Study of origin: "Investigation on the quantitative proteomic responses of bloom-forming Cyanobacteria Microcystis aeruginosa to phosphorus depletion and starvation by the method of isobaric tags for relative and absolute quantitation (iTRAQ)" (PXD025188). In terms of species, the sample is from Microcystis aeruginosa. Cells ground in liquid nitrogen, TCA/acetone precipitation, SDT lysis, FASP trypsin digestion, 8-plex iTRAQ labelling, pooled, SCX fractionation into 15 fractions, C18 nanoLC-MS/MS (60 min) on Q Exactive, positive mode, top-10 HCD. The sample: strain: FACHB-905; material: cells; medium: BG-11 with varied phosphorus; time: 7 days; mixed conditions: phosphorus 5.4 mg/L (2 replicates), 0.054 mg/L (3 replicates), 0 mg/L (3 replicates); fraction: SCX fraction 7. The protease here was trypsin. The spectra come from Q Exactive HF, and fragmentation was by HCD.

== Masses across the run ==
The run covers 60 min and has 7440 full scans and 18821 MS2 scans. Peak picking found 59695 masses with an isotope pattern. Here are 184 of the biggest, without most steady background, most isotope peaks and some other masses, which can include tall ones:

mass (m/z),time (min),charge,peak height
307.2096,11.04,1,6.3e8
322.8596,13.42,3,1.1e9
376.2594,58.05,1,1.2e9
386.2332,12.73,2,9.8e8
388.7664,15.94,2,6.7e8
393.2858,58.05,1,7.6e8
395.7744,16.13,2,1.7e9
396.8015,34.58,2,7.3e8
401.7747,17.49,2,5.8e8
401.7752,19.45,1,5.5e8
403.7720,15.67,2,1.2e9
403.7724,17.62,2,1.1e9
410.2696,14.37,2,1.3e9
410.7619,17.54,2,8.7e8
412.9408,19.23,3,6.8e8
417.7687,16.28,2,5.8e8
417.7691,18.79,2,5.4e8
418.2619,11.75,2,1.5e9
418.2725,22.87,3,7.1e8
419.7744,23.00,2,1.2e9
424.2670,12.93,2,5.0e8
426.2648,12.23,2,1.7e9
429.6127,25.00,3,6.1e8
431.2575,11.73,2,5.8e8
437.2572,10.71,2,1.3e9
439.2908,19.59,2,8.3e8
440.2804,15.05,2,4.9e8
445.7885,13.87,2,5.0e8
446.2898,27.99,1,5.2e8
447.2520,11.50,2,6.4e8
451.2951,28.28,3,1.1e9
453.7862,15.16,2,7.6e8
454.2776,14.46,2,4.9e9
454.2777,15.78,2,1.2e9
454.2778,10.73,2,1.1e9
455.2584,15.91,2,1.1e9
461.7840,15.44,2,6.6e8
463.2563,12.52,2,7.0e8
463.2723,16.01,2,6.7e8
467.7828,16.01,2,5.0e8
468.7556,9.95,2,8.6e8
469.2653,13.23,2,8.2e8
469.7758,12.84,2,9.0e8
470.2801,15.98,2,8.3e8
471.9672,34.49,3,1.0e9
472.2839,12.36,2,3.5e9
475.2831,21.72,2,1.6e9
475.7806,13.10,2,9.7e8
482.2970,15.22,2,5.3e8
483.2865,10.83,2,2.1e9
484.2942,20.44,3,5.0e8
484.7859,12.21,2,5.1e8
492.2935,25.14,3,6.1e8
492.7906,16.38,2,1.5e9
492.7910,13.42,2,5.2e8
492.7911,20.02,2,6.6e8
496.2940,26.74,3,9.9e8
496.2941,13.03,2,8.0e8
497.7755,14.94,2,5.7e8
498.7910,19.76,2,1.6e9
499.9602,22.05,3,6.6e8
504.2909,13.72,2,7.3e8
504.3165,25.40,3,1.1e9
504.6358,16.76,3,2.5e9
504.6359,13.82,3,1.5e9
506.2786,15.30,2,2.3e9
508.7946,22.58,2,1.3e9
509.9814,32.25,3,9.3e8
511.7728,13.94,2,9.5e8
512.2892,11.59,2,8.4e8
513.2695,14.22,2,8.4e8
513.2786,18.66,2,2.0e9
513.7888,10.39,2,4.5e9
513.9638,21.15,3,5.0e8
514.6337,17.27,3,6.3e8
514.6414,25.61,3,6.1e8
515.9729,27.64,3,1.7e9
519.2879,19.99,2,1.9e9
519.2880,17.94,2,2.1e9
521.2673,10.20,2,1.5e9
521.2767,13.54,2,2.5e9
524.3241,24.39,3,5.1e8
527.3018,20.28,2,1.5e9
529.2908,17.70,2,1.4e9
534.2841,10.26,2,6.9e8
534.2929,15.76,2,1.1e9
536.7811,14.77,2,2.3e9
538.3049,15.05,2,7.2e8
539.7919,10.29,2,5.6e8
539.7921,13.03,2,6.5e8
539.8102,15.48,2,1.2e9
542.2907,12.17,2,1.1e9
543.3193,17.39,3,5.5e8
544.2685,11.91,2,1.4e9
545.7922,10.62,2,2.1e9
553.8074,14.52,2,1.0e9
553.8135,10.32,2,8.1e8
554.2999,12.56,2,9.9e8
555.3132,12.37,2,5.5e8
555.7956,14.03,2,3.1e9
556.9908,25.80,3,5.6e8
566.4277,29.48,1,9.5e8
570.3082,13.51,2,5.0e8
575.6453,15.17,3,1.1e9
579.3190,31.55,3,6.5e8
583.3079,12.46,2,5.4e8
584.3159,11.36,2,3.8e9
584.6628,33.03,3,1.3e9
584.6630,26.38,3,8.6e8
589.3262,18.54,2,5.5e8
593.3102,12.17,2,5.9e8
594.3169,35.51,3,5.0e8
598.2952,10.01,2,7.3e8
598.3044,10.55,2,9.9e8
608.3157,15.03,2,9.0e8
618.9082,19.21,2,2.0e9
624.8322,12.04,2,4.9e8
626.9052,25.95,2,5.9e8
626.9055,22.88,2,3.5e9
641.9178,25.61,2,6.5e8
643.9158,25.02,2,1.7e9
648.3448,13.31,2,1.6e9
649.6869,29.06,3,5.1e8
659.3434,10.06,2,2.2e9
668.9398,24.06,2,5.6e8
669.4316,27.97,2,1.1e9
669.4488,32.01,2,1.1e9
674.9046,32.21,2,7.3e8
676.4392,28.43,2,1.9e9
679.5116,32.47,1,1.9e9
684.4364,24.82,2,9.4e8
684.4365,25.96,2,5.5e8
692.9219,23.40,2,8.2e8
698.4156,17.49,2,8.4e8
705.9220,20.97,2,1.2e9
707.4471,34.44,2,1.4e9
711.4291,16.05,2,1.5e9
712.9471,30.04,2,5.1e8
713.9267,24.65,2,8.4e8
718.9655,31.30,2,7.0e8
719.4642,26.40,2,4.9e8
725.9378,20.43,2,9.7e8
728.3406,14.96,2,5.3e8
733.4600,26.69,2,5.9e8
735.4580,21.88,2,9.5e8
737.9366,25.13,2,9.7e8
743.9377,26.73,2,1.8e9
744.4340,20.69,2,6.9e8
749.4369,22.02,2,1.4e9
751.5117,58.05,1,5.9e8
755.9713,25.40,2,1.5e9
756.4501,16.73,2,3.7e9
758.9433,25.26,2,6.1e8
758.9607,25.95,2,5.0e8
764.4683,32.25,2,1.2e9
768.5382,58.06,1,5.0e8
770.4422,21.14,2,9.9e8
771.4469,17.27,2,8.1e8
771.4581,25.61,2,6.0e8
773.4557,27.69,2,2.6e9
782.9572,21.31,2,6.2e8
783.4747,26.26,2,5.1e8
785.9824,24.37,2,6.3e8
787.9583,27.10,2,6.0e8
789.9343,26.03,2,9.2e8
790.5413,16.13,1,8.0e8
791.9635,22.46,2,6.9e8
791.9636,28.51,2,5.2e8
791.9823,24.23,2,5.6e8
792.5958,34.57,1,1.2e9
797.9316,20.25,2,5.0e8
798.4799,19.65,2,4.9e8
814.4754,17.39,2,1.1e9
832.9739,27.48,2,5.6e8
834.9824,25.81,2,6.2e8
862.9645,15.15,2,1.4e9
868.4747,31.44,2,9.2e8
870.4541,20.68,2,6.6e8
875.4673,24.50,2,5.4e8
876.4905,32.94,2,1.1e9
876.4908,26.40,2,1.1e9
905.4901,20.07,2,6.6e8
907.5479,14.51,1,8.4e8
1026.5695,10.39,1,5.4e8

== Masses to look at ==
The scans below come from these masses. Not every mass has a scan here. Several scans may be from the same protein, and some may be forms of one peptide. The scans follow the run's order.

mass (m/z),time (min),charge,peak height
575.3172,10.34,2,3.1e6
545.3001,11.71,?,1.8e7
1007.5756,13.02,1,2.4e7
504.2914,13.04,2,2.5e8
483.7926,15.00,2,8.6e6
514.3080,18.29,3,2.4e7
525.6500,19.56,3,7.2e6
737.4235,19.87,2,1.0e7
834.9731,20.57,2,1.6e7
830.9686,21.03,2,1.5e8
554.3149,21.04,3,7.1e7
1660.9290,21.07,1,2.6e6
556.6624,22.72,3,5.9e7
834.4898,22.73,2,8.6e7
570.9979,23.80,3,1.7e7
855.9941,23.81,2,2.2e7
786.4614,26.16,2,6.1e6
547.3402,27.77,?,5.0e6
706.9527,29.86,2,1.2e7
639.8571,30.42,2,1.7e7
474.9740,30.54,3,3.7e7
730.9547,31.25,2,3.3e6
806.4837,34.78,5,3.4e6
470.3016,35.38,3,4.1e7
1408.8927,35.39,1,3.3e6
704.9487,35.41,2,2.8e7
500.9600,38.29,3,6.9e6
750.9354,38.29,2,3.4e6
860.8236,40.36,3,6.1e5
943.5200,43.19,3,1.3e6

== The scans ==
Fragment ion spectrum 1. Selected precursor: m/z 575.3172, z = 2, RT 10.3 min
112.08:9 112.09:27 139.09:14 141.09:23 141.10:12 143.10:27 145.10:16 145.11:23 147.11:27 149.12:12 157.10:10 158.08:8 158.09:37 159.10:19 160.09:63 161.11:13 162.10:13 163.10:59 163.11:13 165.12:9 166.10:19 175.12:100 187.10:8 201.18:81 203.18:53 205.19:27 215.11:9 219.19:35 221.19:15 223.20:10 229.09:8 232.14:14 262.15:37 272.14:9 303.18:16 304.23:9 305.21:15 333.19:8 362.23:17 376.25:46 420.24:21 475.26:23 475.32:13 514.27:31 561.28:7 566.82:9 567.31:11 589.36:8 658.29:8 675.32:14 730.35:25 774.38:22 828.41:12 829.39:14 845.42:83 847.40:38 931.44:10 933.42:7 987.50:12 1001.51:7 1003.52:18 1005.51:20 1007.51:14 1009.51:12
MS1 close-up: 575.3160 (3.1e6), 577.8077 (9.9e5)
Putative IDs:
1. (itraq8)-AVNNNTGR	99%
Source protein: Porin type major outer membrane protein like (MAE_56470, B0JHQ7)
Matched peaks: y1 (175.12), y2 (232.14), y3 (333.19), y5 (561.28), y6 (675.32), y7 (774.38), b1 (376.25), b2 (475.32), b3 (589.36), y1-NH3 (158.09), y2-NH3 (215.11), y5-H2O^2 (272.14), y6-NH3 (658.29), immonium R-NH3 (112.09)

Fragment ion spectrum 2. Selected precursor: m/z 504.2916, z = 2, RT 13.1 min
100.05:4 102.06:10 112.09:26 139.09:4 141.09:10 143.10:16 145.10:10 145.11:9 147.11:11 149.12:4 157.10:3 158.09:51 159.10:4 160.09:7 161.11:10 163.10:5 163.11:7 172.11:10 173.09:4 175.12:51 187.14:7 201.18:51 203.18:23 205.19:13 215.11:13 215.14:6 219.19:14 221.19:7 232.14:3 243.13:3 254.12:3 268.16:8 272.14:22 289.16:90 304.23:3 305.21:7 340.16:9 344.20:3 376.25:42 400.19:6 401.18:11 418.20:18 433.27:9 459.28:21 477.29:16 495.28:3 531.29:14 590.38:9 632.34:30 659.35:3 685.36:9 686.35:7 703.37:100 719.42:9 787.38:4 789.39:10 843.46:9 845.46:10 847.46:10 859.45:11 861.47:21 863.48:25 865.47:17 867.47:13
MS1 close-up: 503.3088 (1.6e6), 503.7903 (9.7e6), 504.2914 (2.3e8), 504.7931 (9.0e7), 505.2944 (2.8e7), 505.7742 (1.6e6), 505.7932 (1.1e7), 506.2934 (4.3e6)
Putative IDs:
1. (itraq8)-ATIEGGR	99%
Source protein: carbonic anhydrase (ecaB, B0JV01)
Matched peaks: y1 (175.12), y2 (232.14), y3 (289.16), y4 (418.20), y5 (531.29), y6 (632.34), b1 (376.25), b2 (477.29), b3 (590.38), b4 (719.42), y1-NH3 (158.09), y2-NH3 (215.11), y3-NH3 (272.14), y4-H2O (400.19), y4-NH3 (401.18), b2-H2O (459.28), precursor-H2O^2 (495.28), internal TI-CO (187.14), internal TI (215.14), internal IE (243.13), immonium E (102.06), immonium R-NH3 (112.09), whole tag (305.21)

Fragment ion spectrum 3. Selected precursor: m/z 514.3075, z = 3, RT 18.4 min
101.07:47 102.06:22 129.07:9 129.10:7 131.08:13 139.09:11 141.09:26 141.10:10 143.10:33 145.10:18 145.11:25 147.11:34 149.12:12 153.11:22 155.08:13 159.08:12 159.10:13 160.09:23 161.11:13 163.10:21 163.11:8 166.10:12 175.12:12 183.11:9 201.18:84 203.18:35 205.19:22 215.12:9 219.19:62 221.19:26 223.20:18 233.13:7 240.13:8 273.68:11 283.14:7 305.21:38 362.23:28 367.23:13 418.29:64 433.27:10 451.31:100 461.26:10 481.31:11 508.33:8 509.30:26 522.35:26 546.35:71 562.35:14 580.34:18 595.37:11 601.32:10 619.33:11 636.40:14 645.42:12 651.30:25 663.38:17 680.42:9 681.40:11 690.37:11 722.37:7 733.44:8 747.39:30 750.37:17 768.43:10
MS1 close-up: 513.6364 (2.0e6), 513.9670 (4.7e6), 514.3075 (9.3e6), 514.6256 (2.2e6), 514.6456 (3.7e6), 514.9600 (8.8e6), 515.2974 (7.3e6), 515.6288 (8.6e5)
Putative IDs:
1. (itraq8)-LQVQSTEK(itraq8)	90%
Source protein: Heat shock protein DnaJ-like (MAE_19950, B0JXJ0)
Matched peaks: y1 (451.31), y3 (681.40), y4 (768.43), b1 (418.29), b2 (546.35), b3 (645.42), y2-H2O (562.35), immonium Q (101.07), immonium E (102.06), whole tag (305.21)

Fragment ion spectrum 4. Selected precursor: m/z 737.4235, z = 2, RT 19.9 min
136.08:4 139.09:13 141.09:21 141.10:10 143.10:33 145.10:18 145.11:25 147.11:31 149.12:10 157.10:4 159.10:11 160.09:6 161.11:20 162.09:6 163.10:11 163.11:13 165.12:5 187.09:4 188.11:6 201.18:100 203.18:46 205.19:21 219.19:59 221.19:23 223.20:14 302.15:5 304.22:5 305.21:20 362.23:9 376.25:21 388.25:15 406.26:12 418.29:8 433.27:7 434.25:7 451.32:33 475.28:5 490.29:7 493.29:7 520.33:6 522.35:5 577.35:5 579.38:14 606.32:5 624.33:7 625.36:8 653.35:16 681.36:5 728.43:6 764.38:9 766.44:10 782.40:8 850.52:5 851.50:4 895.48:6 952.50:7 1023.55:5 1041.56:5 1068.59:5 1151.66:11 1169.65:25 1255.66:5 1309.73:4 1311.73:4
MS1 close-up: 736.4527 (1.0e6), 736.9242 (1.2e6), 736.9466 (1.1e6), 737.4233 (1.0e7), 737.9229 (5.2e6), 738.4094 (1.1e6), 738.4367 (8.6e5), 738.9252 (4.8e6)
Putative IDs:
1. (itraq8)-TSMGTLGAK(itraq8)	90%
Source protein: Inosine-5'-monophosphate dehydrogenase (MAE_54850, B0JGP1)
Matched peaks: y1 (451.32), y2 (522.35), y3 (579.38), y6 (850.52), y8 (1068.59), b1 (406.26), b2 (493.29), b3 (624.33), b4 (681.36), b5 (782.40), b6 (895.48), b7 (952.50), b8 (1023.55), y5-H2O^2 (388.25), b2-H2O (475.28), b3-H2O (606.32), b5-H2O (764.38), a4 (653.35), whole tag (305.21)

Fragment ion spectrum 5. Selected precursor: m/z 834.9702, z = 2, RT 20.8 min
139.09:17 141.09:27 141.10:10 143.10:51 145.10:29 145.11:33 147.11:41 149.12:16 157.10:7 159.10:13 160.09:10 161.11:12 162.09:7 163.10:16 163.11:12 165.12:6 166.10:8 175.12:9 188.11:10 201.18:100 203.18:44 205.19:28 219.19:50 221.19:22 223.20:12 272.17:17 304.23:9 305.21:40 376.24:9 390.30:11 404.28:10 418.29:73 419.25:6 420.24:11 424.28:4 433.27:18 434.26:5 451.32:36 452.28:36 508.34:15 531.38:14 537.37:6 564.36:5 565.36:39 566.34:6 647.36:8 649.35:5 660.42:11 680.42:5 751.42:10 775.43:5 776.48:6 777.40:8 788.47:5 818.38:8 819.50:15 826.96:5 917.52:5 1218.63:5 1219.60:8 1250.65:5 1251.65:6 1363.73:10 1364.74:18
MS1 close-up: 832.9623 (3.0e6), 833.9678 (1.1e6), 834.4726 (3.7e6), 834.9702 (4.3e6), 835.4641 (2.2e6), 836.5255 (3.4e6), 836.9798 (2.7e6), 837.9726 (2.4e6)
Putative IDs:
1. (itraq8)-IIEQEGGEGK(itraq8) selected as M+1	98%
Source protein: Dynamin N-terminal domain-containing protein (MAE_23950, B0JH65)
Matched peaks: y1 (451.32), y2 (508.34), y5 (751.42), y9 (1250.65), b1 (418.29), b2 (531.38), b3 (660.42), b4 (788.47), b5 (917.52), a1 (390.30), whole tag (305.21), y9 M+1 (1251.65)

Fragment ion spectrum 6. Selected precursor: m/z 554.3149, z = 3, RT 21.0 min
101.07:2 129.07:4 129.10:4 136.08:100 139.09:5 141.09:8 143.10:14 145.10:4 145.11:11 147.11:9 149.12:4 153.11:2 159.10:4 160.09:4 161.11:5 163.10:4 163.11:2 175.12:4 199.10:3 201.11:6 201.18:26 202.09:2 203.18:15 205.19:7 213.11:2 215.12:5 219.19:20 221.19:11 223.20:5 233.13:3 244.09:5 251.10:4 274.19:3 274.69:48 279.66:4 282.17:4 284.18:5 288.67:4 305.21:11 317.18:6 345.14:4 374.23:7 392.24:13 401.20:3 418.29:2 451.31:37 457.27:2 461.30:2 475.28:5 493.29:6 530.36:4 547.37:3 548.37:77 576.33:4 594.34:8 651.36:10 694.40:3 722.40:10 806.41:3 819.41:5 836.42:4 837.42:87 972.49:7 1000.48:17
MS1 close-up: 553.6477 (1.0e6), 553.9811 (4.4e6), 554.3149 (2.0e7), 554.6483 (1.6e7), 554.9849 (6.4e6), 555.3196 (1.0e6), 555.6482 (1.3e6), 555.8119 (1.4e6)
Putative IDs:
1. (itraq8)-STTGADYIPK(itraq8)	99%
Source protein: Uncharacterized protein (MAE_51340, B0JX69)
Matched peaks: y1 (451.31), y2 (548.37), y2^2 (274.69), b1 (392.24), b2 (493.29), b3 (594.34), b4 (651.36), b5 (722.40), b6 (837.42), b7 (1000.48), y2-H2O (530.36), b2-H2O (475.28), b3-H2O (576.33), b6-H2O (819.41), a5 (694.40), a7 (972.49), internal GA-CO (101.07), internal GA (129.07), internal GAD (244.09), internal TGAD (345.14), immonium Y (136.08), whole tag (305.21)

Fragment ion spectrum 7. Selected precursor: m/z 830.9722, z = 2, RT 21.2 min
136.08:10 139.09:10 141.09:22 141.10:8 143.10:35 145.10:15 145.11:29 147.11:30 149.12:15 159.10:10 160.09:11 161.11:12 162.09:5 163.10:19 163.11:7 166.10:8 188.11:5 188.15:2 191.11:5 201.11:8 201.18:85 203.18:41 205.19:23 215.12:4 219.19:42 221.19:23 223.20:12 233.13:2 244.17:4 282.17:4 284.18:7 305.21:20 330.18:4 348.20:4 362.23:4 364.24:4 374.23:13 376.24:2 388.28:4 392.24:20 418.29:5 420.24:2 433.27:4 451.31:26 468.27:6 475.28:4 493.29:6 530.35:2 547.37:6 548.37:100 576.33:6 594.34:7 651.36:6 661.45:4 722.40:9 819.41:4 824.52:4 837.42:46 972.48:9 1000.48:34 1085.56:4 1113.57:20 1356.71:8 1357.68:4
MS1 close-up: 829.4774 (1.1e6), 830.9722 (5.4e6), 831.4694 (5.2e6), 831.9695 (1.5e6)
The same neutral mass as scan 6, at another charge and at about the same time. The peaks in common include scan 6's b2, b3, b4, b5, b6, b7, y1 and y2.
Putative IDs:
1. (itraq8)-STTGADYIPK(itraq8)	99%
Source protein: Uncharacterized protein (MAE_51340, B0JX69)
Matched peaks: y1 (451.31), y2 (548.37), y3 (661.45), y4 (824.52), b1 (392.24), b2 (493.29), b3 (594.34), b4 (651.36), b5 (722.40), b6 (837.42), b7 (1000.48), b8 (1113.57), y2-H2O (530.35), b2-H2O (475.28), b3-H2O (576.33), b6-H2O (819.41), a1 (364.24), a7 (972.48), immonium Y (136.08), whole tag (305.21)

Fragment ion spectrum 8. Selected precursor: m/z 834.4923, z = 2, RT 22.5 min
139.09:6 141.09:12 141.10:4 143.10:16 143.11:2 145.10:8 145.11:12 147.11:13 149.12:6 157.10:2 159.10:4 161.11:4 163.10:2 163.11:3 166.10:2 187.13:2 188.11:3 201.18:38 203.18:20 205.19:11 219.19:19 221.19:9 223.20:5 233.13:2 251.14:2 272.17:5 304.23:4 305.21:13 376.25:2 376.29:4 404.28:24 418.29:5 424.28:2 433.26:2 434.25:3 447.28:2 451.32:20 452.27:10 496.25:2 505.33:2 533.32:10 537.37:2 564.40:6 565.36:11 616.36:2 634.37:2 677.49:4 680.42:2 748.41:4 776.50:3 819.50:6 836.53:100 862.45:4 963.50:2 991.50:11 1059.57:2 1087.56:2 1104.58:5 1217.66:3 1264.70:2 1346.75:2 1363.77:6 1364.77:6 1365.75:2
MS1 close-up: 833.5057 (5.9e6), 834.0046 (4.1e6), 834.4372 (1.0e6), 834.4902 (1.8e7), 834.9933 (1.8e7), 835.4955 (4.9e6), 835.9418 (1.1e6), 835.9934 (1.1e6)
Putative IDs:
1. (itraq8)-VETNNELLK(itraq8)	99%
Source protein: Heat shock protein DnaJ-like (MAE_19950, B0JXJ0)
Matched peaks: y1 (451.32), y2 (564.40), y3 (677.49), y8 (1264.70), b1 (404.28), b2 (533.32), b3 (634.37), b4 (748.41), b5 (862.45), b6 (991.50), b7 (1104.58), b8 (1217.66), y5-NH3^2 (452.27), b3-H2O (616.36), b7-NH3 (1087.56), a1 (376.29), a2 (505.33), a6 (963.50), whole tag (305.21)

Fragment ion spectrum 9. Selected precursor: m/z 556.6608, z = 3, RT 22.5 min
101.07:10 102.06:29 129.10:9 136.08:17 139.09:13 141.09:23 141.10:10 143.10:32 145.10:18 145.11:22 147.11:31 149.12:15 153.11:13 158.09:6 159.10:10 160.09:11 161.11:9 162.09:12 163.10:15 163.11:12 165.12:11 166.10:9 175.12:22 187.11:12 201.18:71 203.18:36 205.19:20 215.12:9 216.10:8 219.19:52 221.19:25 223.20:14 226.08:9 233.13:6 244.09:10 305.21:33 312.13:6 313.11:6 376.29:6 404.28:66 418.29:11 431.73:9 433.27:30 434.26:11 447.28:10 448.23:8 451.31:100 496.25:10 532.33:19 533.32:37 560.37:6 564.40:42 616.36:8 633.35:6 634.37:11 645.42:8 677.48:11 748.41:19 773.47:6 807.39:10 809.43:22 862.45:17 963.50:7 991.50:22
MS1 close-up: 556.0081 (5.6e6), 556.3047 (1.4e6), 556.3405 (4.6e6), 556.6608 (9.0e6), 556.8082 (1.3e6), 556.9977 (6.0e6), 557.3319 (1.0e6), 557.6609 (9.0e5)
Same neutral mass as scan 8, in a different charge state and at about the same time. Shared peaks include scan 8's b2, b3, b4, b5, b6, y1, y2 and y3.
Putative IDs:
1. (itraq8)-VETNNELLK(itraq8)	99%
Source protein: Heat shock protein DnaJ-like (MAE_19950, B0JXJ0)
Matched peaks: y1 (451.31), y2 (564.40), y3 (677.48), b1 (404.28), b2 (533.32), b3 (634.37), b4 (748.41), b5 (862.45), b6 (991.50), b3-H2O (616.36), a1 (376.29), a6 (963.50), immonium E (102.06), whole tag (305.21)

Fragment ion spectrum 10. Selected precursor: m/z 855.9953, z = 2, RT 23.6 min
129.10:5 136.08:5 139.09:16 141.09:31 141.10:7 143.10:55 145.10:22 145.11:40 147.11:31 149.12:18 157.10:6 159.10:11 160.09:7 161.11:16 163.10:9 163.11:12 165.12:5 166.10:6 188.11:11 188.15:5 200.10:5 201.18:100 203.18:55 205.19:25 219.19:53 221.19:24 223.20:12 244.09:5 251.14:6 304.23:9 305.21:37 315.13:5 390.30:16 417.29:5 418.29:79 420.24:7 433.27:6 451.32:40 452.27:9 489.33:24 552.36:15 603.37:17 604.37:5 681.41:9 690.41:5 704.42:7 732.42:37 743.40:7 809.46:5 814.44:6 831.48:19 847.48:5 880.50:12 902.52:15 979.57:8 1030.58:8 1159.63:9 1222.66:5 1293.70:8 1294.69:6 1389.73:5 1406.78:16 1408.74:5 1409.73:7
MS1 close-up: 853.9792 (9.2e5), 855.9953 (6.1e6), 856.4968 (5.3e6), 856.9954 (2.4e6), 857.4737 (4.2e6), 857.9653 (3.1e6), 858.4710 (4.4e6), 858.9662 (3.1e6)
Putative IDs:
1. (itraq8)-IANEVAQETK(itraq8)	99%
Source protein: Lipoprotein (MAE_62440, B0JL67)
Matched peaks: y1 (451.32), y2 (552.36), y3 (681.41), y4 (809.46), y5 (880.50), y6 (979.57), y8 (1222.66), y9 (1293.70), b1 (418.29), b2 (489.33), b3 (603.37), b4 (732.42), b5 (831.48), b6 (902.52), b7 (1030.58), b8 (1159.63), a1 (390.30), a4 (704.42), precursor-NH3^2 (847.48), internal ANE (315.13), whole tag (305.21)

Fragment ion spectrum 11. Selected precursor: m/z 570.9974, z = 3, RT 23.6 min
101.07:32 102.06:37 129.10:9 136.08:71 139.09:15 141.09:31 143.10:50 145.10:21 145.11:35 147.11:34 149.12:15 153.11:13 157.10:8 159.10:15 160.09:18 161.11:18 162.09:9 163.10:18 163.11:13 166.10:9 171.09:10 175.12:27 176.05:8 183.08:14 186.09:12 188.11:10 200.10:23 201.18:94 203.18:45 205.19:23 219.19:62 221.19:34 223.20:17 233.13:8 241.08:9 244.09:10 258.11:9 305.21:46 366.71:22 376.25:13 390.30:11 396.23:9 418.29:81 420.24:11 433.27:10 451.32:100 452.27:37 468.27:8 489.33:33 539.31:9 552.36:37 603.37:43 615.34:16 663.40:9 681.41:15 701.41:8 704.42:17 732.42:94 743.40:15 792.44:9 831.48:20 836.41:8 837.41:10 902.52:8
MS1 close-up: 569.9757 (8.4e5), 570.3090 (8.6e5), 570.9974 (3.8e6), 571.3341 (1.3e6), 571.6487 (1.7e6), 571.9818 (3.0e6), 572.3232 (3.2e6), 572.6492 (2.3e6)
The same neutral mass as scan 10, at another charge and at about the same time. The peaks in common include that scan's b2, b3, b4, b5, b6, y1, y2 and y3.
Putative IDs:
1. (itraq8)-IANEVAQETK(itraq8)	99%
Source protein: Lipoprotein (MAE_62440, B0JL67)
Matched peaks: y1 (451.32), y2 (552.36), y3 (681.41), b1 (418.29), b2 (489.33), b3 (603.37), b4 (732.42), b5 (831.48), b6 (902.52), y3-H2O (663.40), y4-NH3 (792.44), y4-H2O^2 (396.23), a1 (390.30), a4 (704.42), immonium Q (101.07), immonium E (102.06), whole tag (305.21)

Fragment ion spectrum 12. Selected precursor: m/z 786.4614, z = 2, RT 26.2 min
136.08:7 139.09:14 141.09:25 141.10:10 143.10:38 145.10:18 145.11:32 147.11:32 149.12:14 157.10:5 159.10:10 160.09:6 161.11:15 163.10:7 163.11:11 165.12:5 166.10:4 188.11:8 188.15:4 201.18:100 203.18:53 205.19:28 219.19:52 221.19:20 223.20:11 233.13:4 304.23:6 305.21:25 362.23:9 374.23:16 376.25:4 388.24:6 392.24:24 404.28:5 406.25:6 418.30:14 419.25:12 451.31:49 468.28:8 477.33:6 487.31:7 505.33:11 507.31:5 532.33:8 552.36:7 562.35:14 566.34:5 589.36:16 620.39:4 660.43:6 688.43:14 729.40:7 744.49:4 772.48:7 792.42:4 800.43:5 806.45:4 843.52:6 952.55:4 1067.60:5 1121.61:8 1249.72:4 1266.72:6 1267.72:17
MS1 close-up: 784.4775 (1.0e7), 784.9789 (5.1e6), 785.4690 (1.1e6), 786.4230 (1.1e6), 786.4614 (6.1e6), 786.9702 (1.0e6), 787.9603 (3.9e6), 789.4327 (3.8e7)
Putative IDs:
1. (itraq8)-SLGPLAYDK(itraq8)	99%
Source protein: ATP-dependent zinc metalloprotease FtsH (ftsH, B0JLZ6)
Matched peaks: y1 (451.31), y2 (566.34), y3 (729.40), y4 (800.43), y7 (1067.60), b1 (392.24), b2 (505.33), b3 (562.35), b5 (772.48), b6 (843.52), b8 (1121.61), b2-H2O (487.31), a2 (477.33), a5 (744.49), immonium Y (136.08), whole tag (305.21)

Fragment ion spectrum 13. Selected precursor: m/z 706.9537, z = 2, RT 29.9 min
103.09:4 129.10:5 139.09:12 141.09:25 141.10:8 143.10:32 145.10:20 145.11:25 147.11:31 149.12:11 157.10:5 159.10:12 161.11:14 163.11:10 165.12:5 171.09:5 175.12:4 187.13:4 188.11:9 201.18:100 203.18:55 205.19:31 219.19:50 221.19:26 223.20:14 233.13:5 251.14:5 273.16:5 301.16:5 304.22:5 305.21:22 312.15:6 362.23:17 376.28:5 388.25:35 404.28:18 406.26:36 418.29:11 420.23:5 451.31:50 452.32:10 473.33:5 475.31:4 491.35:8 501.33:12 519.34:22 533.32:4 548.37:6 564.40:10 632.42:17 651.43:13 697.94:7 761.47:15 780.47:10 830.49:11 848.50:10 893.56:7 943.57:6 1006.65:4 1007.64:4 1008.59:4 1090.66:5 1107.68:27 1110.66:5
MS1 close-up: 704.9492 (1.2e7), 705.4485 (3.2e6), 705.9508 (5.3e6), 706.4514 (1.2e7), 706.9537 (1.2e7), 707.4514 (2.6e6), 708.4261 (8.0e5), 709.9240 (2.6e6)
Putative IDs:
1. (itraq8)-TILESIK(itraq8) selected as M+1	99%
Source protein: Nuclease subunit of the excinuclease complex (MAE_07180, B0JQ81)
Matched peaks: y1 (451.31), y2 (564.40), y3 (651.43), y4 (780.47), y5 (893.56), y6 (1006.65), b1 (406.26), b2 (519.34), b3 (632.42), b4 (761.47), b5 (848.50), b2-H2O (501.33), b5-H2O (830.49), b6-H2O (943.57), a2 (491.35), precursor-NH3^2 (697.94), whole tag (305.21)

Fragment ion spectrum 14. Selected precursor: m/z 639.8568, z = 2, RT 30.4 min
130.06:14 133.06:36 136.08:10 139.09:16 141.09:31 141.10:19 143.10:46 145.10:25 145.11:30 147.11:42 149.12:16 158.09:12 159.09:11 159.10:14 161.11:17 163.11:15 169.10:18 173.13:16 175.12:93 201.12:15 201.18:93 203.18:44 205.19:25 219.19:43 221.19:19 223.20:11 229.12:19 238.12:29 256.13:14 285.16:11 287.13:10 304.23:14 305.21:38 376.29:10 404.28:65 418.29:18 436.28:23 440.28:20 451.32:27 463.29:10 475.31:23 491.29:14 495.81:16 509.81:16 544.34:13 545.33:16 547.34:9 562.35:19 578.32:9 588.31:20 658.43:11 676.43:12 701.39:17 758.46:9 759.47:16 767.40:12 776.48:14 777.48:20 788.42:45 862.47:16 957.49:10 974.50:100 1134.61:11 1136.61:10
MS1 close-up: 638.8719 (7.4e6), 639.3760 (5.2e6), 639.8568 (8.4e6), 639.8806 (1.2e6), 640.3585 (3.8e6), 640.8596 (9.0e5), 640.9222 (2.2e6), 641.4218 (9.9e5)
Putative IDs:
1. (itraq8)-WSLGNIER	98%
Source protein: Inosine-5'-monophosphate dehydrogenase (MAE_54850, B0JGP1)
Matched peaks: y1 (175.12), y5 (588.31), y6 (701.39), y7 (788.42), b1 (491.29), b2 (578.32), b5 (862.47), y1-NH3 (158.09), y2-NH3 (287.13), a1 (463.29), immonium W (159.09), whole tag (305.21)

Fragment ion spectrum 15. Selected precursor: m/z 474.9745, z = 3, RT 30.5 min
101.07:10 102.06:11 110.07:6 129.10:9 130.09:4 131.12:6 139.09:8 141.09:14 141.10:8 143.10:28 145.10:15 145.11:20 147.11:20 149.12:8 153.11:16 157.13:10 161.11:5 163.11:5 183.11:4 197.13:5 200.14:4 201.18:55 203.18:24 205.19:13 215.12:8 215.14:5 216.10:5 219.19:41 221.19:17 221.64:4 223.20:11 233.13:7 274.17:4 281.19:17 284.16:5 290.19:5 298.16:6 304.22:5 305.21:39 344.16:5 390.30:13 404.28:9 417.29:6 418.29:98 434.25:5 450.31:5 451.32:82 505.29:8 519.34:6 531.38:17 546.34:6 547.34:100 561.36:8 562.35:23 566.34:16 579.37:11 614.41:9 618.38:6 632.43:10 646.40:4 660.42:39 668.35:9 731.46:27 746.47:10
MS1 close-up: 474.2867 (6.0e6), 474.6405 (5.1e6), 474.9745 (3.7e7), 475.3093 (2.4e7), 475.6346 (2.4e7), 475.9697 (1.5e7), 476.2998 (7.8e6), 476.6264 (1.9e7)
Putative IDs:
1. (itraq8)-IEIALQK(itraq8)	99%
Source protein: Dynamin N-terminal domain-containing protein (MAE_23950, B0JH65)
Matched peaks: y1 (451.32), y2 (579.37), y2^2 (290.19), b1 (418.29), b2 (547.34), b3 (660.42), b4 (731.46), y2-H2O (561.36), y2-NH3 (562.35), y4-NH3 (746.47), a1 (390.30), a2 (519.34), a3 (632.43), immonium Q (101.07), immonium E (102.06), whole tag (305.21)

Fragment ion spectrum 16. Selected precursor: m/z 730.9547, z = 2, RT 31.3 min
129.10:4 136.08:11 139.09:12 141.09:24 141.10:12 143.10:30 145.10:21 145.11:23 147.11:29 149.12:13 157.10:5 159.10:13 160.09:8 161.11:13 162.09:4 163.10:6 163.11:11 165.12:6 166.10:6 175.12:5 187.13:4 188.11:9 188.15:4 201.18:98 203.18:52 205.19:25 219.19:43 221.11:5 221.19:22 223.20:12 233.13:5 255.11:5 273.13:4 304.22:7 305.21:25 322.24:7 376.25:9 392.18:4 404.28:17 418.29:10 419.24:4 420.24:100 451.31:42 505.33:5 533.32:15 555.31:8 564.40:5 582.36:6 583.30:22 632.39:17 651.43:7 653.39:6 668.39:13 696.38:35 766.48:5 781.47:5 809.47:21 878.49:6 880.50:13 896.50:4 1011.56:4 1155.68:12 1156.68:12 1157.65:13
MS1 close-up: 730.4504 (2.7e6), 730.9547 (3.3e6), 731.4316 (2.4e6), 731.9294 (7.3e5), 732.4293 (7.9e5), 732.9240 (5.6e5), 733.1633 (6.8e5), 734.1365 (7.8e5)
Putative IDs:
1. (itraq8)-DIYLSLK(itraq8) selected as M+1	99%
Source protein: Nuclease subunit of the excinuclease complex (MAE_07180, B0JQ81)
Matched peaks: y1 (451.31), y2 (564.40), y3 (651.43), b1 (420.24), b2 (533.32), b3 (696.38), b4 (809.47), b5 (896.50), b5-H2O (878.49), a2 (505.33), a3 (668.39), a4 (781.47), immonium Y (136.08), whole tag (305.21)

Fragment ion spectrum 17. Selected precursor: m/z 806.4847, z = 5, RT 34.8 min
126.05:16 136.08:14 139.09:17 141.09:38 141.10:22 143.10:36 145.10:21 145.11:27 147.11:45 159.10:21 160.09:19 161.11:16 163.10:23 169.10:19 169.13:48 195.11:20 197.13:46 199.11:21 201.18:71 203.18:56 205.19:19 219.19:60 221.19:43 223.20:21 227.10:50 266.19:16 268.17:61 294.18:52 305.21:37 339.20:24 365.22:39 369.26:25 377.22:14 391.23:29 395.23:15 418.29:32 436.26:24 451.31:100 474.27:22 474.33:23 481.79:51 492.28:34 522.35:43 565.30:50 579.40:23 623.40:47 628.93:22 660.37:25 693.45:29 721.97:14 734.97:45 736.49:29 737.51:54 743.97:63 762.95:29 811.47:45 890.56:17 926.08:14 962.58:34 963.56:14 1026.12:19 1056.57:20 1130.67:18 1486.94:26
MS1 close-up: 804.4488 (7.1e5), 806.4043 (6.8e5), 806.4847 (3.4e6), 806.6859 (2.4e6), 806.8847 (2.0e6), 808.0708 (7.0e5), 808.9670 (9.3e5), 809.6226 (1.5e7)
Putative IDs:
1. (itraq8)-K(itraq8)PLPIVETPPVAAEPVAAPPPVTPSPELTAK(itraq8) selected as M+2	90%
Source protein: Uncharacterized protein (MAE_51340, B0JX69)
Matched peaks: y1 (451.31), y2 (522.35), y3 (623.40), y4 (736.49), y6 (962.58), y6^2 (481.79), b1 (737.51), b1^2 (369.26), b3^2 (474.33), b5^2 (579.40), b6^2 (628.93), b7^2 (693.45), b8 (1486.94), b8^2 (743.97), b11^2 (890.56), b12^2 (926.08), b14^2 (1026.12), b8-H2O^2 (734.97), internal PVA (268.17), internal PPV (294.18), internal PVAA (339.20), internal PPVA (365.22), internal PPPV (391.23), internal PPVAA (436.26), internal PPPVT (492.28), internal PPVAAE (565.30)

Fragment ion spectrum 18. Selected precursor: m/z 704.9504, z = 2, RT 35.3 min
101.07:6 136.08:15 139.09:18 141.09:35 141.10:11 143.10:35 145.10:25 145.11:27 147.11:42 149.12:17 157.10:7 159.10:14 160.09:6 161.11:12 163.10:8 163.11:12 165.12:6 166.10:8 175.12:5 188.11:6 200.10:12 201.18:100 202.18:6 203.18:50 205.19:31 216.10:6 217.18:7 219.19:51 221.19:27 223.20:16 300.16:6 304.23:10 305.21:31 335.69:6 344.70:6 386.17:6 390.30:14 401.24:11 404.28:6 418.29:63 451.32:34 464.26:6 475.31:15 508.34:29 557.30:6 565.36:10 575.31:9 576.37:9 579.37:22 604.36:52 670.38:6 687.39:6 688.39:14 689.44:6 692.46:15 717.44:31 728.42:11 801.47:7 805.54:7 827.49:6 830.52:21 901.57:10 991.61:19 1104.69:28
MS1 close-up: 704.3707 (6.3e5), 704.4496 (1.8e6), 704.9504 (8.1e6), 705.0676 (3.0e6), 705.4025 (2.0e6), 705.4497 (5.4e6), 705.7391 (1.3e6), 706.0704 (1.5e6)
Putative IDs:
1. (itraq8)-IGEILAGK(itraq8)	99%
Source protein: Plasmid maintenance system antidote protein (MAE_40580, B0JR11)
Matched peaks: y1 (451.32), y2 (508.34), y3 (579.37), y4 (692.46), y5 (805.54), y7 (991.61), b1 (418.29), b2 (475.31), b3 (604.36), b4 (717.44), b5 (830.52), b6 (901.57), a1 (390.30), a3 (576.37), internal GEI (300.16), whole tag (305.21)

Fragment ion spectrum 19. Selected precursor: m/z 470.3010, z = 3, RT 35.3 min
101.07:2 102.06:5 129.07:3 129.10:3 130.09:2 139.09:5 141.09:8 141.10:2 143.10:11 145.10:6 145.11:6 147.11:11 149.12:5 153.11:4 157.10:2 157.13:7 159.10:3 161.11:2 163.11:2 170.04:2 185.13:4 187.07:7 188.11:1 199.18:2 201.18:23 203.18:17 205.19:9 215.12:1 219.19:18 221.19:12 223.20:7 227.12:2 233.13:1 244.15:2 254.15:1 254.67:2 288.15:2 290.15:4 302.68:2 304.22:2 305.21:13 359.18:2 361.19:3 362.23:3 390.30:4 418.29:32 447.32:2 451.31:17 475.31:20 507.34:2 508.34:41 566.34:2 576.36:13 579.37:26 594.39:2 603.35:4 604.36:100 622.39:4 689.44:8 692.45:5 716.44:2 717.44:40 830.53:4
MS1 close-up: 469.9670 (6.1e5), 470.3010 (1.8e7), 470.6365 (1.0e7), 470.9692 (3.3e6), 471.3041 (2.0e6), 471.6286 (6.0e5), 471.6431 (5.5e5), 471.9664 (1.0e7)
Same neutral mass as scan 18, in a different charge state and at about the same time. Recurring here: scan 18's b2, b3, b4, b5, y1, y2, y3 and y4.
Putative IDs:
1. (itraq8)-IGEILAGK(itraq8)	99%
Source protein: Plasmid maintenance system antidote protein (MAE_40580, B0JR11)
Matched peaks: y1 (451.31), y2 (508.34), y2^2 (254.67), y3 (579.37), y4 (692.45), b1 (418.29), b2 (475.31), b3 (604.36), b4 (717.44), b5 (830.53), a1 (390.30), a2 (447.32), a3 (576.36), a4 (689.44), internal AG-CO (101.07), internal AG (129.07), internal LA-CO (157.13), internal LA (185.13), internal GE (187.07), immonium E (102.06), whole tag (305.21)

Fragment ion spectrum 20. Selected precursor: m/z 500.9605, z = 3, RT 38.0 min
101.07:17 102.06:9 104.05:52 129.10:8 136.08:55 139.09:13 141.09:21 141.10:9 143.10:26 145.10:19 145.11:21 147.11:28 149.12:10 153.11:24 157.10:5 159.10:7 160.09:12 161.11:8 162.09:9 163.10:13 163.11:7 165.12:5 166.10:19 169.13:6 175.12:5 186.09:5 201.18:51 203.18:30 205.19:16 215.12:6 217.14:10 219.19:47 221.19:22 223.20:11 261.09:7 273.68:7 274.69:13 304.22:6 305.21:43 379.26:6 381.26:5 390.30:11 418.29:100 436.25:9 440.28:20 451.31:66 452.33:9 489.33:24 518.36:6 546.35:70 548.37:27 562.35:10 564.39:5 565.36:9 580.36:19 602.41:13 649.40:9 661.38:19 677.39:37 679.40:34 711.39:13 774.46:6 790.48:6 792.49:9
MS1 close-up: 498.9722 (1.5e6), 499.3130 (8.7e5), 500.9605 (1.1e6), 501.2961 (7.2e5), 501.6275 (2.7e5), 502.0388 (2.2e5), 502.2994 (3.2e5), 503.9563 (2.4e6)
Putative IDs:
1. (itraq8)-LQMLMEK(itraq8)	98%
Source protein: Uncharacterized protein (MAE_44285, B3DFA4)
Matched peaks: y1 (451.31), y2 (580.36), y3 (711.39), b1 (418.29), b2 (546.35), b3 (677.39), b4 (790.48), y2-H2O (562.35), a1 (390.30), a2 (518.36), a3 (649.40), immonium Q (101.07), immonium E (102.06), immonium M (104.05), whole tag (305.21)

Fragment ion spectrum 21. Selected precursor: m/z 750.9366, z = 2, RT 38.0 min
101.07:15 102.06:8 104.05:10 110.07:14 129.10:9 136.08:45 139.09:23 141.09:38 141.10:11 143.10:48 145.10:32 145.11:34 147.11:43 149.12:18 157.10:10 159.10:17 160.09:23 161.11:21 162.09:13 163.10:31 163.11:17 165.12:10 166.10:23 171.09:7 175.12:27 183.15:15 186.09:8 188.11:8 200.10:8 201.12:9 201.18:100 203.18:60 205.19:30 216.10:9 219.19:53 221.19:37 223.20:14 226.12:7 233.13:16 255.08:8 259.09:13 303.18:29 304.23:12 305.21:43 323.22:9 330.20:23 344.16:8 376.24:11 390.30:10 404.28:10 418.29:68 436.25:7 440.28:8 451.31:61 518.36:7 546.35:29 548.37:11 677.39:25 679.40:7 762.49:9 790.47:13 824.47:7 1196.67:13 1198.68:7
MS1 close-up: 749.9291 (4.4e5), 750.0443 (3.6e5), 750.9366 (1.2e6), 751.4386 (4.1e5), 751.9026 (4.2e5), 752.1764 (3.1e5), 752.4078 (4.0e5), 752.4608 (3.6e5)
The same neutral mass as scan 20, in a different charge state and at about the same time. Recurring here: scan 20's b1, b2, b3, b4 and y1.
Putative IDs:
1. (itraq8)-LQMLMEK(itraq8)	95%
Source protein: Uncharacterized protein (MAE_44285, B3DFA4)
Matched peaks: y1 (451.31), y4 (824.47), b1 (418.29), b2 (546.35), b3 (677.39), b4 (790.47), a1 (390.30), a2 (518.36), immonium Q (101.07), immonium E (102.06), immonium M (104.05), whole tag (305.21)

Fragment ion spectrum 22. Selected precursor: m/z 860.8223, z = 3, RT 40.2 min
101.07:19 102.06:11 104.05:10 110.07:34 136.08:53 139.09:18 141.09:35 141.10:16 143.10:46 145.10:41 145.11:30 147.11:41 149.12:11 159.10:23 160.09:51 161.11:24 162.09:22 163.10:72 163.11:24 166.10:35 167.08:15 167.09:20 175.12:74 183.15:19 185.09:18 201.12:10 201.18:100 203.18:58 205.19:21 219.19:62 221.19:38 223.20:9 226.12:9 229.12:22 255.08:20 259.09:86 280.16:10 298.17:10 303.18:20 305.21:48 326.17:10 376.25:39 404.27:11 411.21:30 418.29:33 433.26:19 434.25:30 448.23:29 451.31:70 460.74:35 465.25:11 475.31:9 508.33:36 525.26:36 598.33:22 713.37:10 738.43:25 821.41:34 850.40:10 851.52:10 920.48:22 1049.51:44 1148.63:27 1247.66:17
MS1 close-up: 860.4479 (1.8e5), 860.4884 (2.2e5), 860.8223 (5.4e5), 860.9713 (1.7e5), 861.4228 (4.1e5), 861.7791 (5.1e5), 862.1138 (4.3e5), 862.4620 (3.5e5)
Putative IDs:
1. (itraq8)-EMQQVEVVIAPSLLTEGK(itraq8) selected as M+1	99%
Source protein: Inosine-5'-monophosphate dehydrogenase (MAE_54850, B0JGP1)
Matched peaks: y1 (451.31), y2 (508.33), y4 (738.43), y5 (851.52), b1 (434.25), b4 (821.41), b5 (920.48), b6 (1049.51), b8 (1247.66), immonium Q (101.07), immonium E (102.06), immonium M (104.05), whole tag (305.21)

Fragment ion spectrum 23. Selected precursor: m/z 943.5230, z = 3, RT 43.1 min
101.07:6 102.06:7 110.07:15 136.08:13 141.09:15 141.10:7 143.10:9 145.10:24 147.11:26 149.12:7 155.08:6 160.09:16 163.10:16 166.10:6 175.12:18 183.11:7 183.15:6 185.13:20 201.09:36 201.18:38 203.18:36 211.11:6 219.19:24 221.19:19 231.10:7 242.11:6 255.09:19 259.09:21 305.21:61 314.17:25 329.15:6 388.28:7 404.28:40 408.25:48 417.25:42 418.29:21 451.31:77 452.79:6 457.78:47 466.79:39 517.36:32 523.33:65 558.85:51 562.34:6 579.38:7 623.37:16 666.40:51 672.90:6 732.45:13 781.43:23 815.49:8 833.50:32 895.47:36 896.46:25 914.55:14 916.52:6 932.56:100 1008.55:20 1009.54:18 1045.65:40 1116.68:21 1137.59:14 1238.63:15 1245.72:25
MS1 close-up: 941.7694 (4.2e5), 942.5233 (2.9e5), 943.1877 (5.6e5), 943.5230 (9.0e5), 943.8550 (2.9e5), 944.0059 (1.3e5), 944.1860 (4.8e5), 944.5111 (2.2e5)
Putative IDs:
1. (itraq8)-VLTNTVLAEVSSATELNDSQK(itraq8) selected as M+1	99%
Source protein: ATP synthase subunit delta (atpH, B0JWV0)
Matched peaks: y1 (451.31), y2 (579.38), y3 (666.40), y4 (781.43), y5 (895.47), y6 (1008.55), y7 (1137.59), y8 (1238.63), b1 (404.28), b2 (517.36), b4 (732.45), b5 (833.50), b6 (932.56), b7 (1045.65), b8 (1116.68), b9 (1245.72), y2-NH3 (562.34), b5-H2O (815.49), b6-H2O (914.55), internal LAE (314.17), immonium Q (101.07), immonium E (102.06), whole tag (305.21)

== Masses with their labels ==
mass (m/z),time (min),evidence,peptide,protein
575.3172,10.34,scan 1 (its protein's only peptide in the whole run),(itraq8)-AVNNNTGR,Porin type major outer membrane protein like (B0JHQ7) (rests on one peptide)
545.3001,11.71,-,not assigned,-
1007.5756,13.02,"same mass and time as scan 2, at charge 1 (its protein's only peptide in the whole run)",(itraq8)-ATIEGGR,ecaB (rests on one peptide)
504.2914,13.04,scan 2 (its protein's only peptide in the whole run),(itraq8)-ATIEGGR,ecaB (rests on one peptide)
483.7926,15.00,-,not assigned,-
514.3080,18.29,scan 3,(itraq8)-LQVQSTEK(itraq8),Heat shock protein DnaJ-like (B0JXJ0)
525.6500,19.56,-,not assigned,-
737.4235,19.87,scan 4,(itraq8)-TSMGTLGAK(itraq8),Inosine-5'-monophosphate dehydrogenase (B0JGP1)
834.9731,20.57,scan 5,(itraq8)-IIEQEGGEGK(itraq8) selected as M+1,Dynamin N-terminal domain-containing protein (B0JH65)
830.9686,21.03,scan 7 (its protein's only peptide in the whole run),(itraq8)-STTGADYIPK(itraq8),Uncharacterized protein (B0JX69) (rests on one peptide)
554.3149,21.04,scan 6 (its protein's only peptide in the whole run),(itraq8)-STTGADYIPK(itraq8),Uncharacterized protein (B0JX69) (rests on one peptide)
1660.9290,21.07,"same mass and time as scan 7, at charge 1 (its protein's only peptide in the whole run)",(itraq8)-STTGADYIPK(itraq8),Uncharacterized protein (B0JX69) (rests on one peptide)
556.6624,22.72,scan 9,(itraq8)-VETNNELLK(itraq8),Heat shock protein DnaJ-like (B0JXJ0)
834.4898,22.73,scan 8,(itraq8)-VETNNELLK(itraq8),Heat shock protein DnaJ-like (B0JXJ0)
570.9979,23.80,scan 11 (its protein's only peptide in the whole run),(itraq8)-IANEVAQETK(itraq8),Lipoprotein (B0JL67) (rests on one peptide)
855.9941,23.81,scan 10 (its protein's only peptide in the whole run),(itraq8)-IANEVAQETK(itraq8),Lipoprotein (B0JL67) (rests on one peptide)
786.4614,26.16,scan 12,(itraq8)-SLGPLAYDK(itraq8),ftsH
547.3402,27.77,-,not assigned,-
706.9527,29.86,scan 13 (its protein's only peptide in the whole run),(itraq8)-TILESIK(itraq8) selected as M+1,Nuclease subunit of the excinuclease complex (B0JQ81) (rests on one peptide)
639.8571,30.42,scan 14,(itraq8)-WSLGNIER,Inosine-5'-monophosphate dehydrogenase (B0JGP1)
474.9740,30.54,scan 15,(itraq8)-IEIALQK(itraq8),Dynamin N-terminal domain-containing protein (B0JH65)
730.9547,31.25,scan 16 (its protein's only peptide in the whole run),(itraq8)-DIYLSLK(itraq8) selected as M+1,Nuclease subunit of the excinuclease complex (B0JQ81) (rests on one peptide)
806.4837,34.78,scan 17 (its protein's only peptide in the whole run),(itraq8)-K(itraq8)PLPIVETPPVAAEPVAAPPPVTPSPELTAK(itraq8) selected as M+2,Uncharacterized protein (B0JX69) (rests on one peptide)
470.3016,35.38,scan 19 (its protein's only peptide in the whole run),(itraq8)-IGEILAGK(itraq8),Plasmid maintenance system antidote protein (B0JR11) (rests on one peptide)
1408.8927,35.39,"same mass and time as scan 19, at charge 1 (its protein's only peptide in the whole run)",(itraq8)-IGEILAGK(itraq8),Plasmid maintenance system antidote protein (B0JR11) (rests on one peptide)
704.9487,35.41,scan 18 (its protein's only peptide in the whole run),(itraq8)-IGEILAGK(itraq8),Plasmid maintenance system antidote protein (B0JR11) (rests on one peptide)
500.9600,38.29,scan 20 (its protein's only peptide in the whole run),(itraq8)-LQMLMEK(itraq8),Uncharacterized protein (B3DFA4) (rests on one peptide)
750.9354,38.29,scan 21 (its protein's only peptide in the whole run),(itraq8)-LQMLMEK(itraq8),Uncharacterized protein (B3DFA4) (rests on one peptide)
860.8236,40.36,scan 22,(itraq8)-EMQQVEVVIAPSLLTEGK(itraq8) selected as M+1,Inosine-5'-monophosphate dehydrogenase (B0JGP1)
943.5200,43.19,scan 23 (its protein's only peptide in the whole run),(itraq8)-VLTNTVLAEVSSATELNDSQK(itraq8) selected as M+1,atpH (rests on one peptide)

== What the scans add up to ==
- Scans 3, 8 and 9: 2 peptides of Heat shock protein DnaJ-like (MAE_19950, B0JXJ0). These scans cover residues 252-260 and 305-312 of its 360 residues.
- Scans 4, 14 and 22: 3 peptides of Inosine-5'-monophosphate dehydrogenase (MAE_54850, B0JGP1). These scans cover residues 38-45, 346-354 and 358-375 of its 387 residues.
- Scans 5 and 15: 2 peptides of Dynamin N-terminal domain-containing protein (MAE_23950, B0JH65). These scans cover residues 37-43 and 143-152 of its 808 residues.
- Scans 6, 7 and 17: 2 peptides of Uncharacterized protein (MAE_51340, B0JX69). These scans cover residues 22-62 of its 104 residues.
- Scans 13 and 16: 2 peptides of Nuclease subunit of the excinuclease complex (MAE_07180, B0JQ81). These scans cover residues 53-59 and 83-89 of its 175 residues.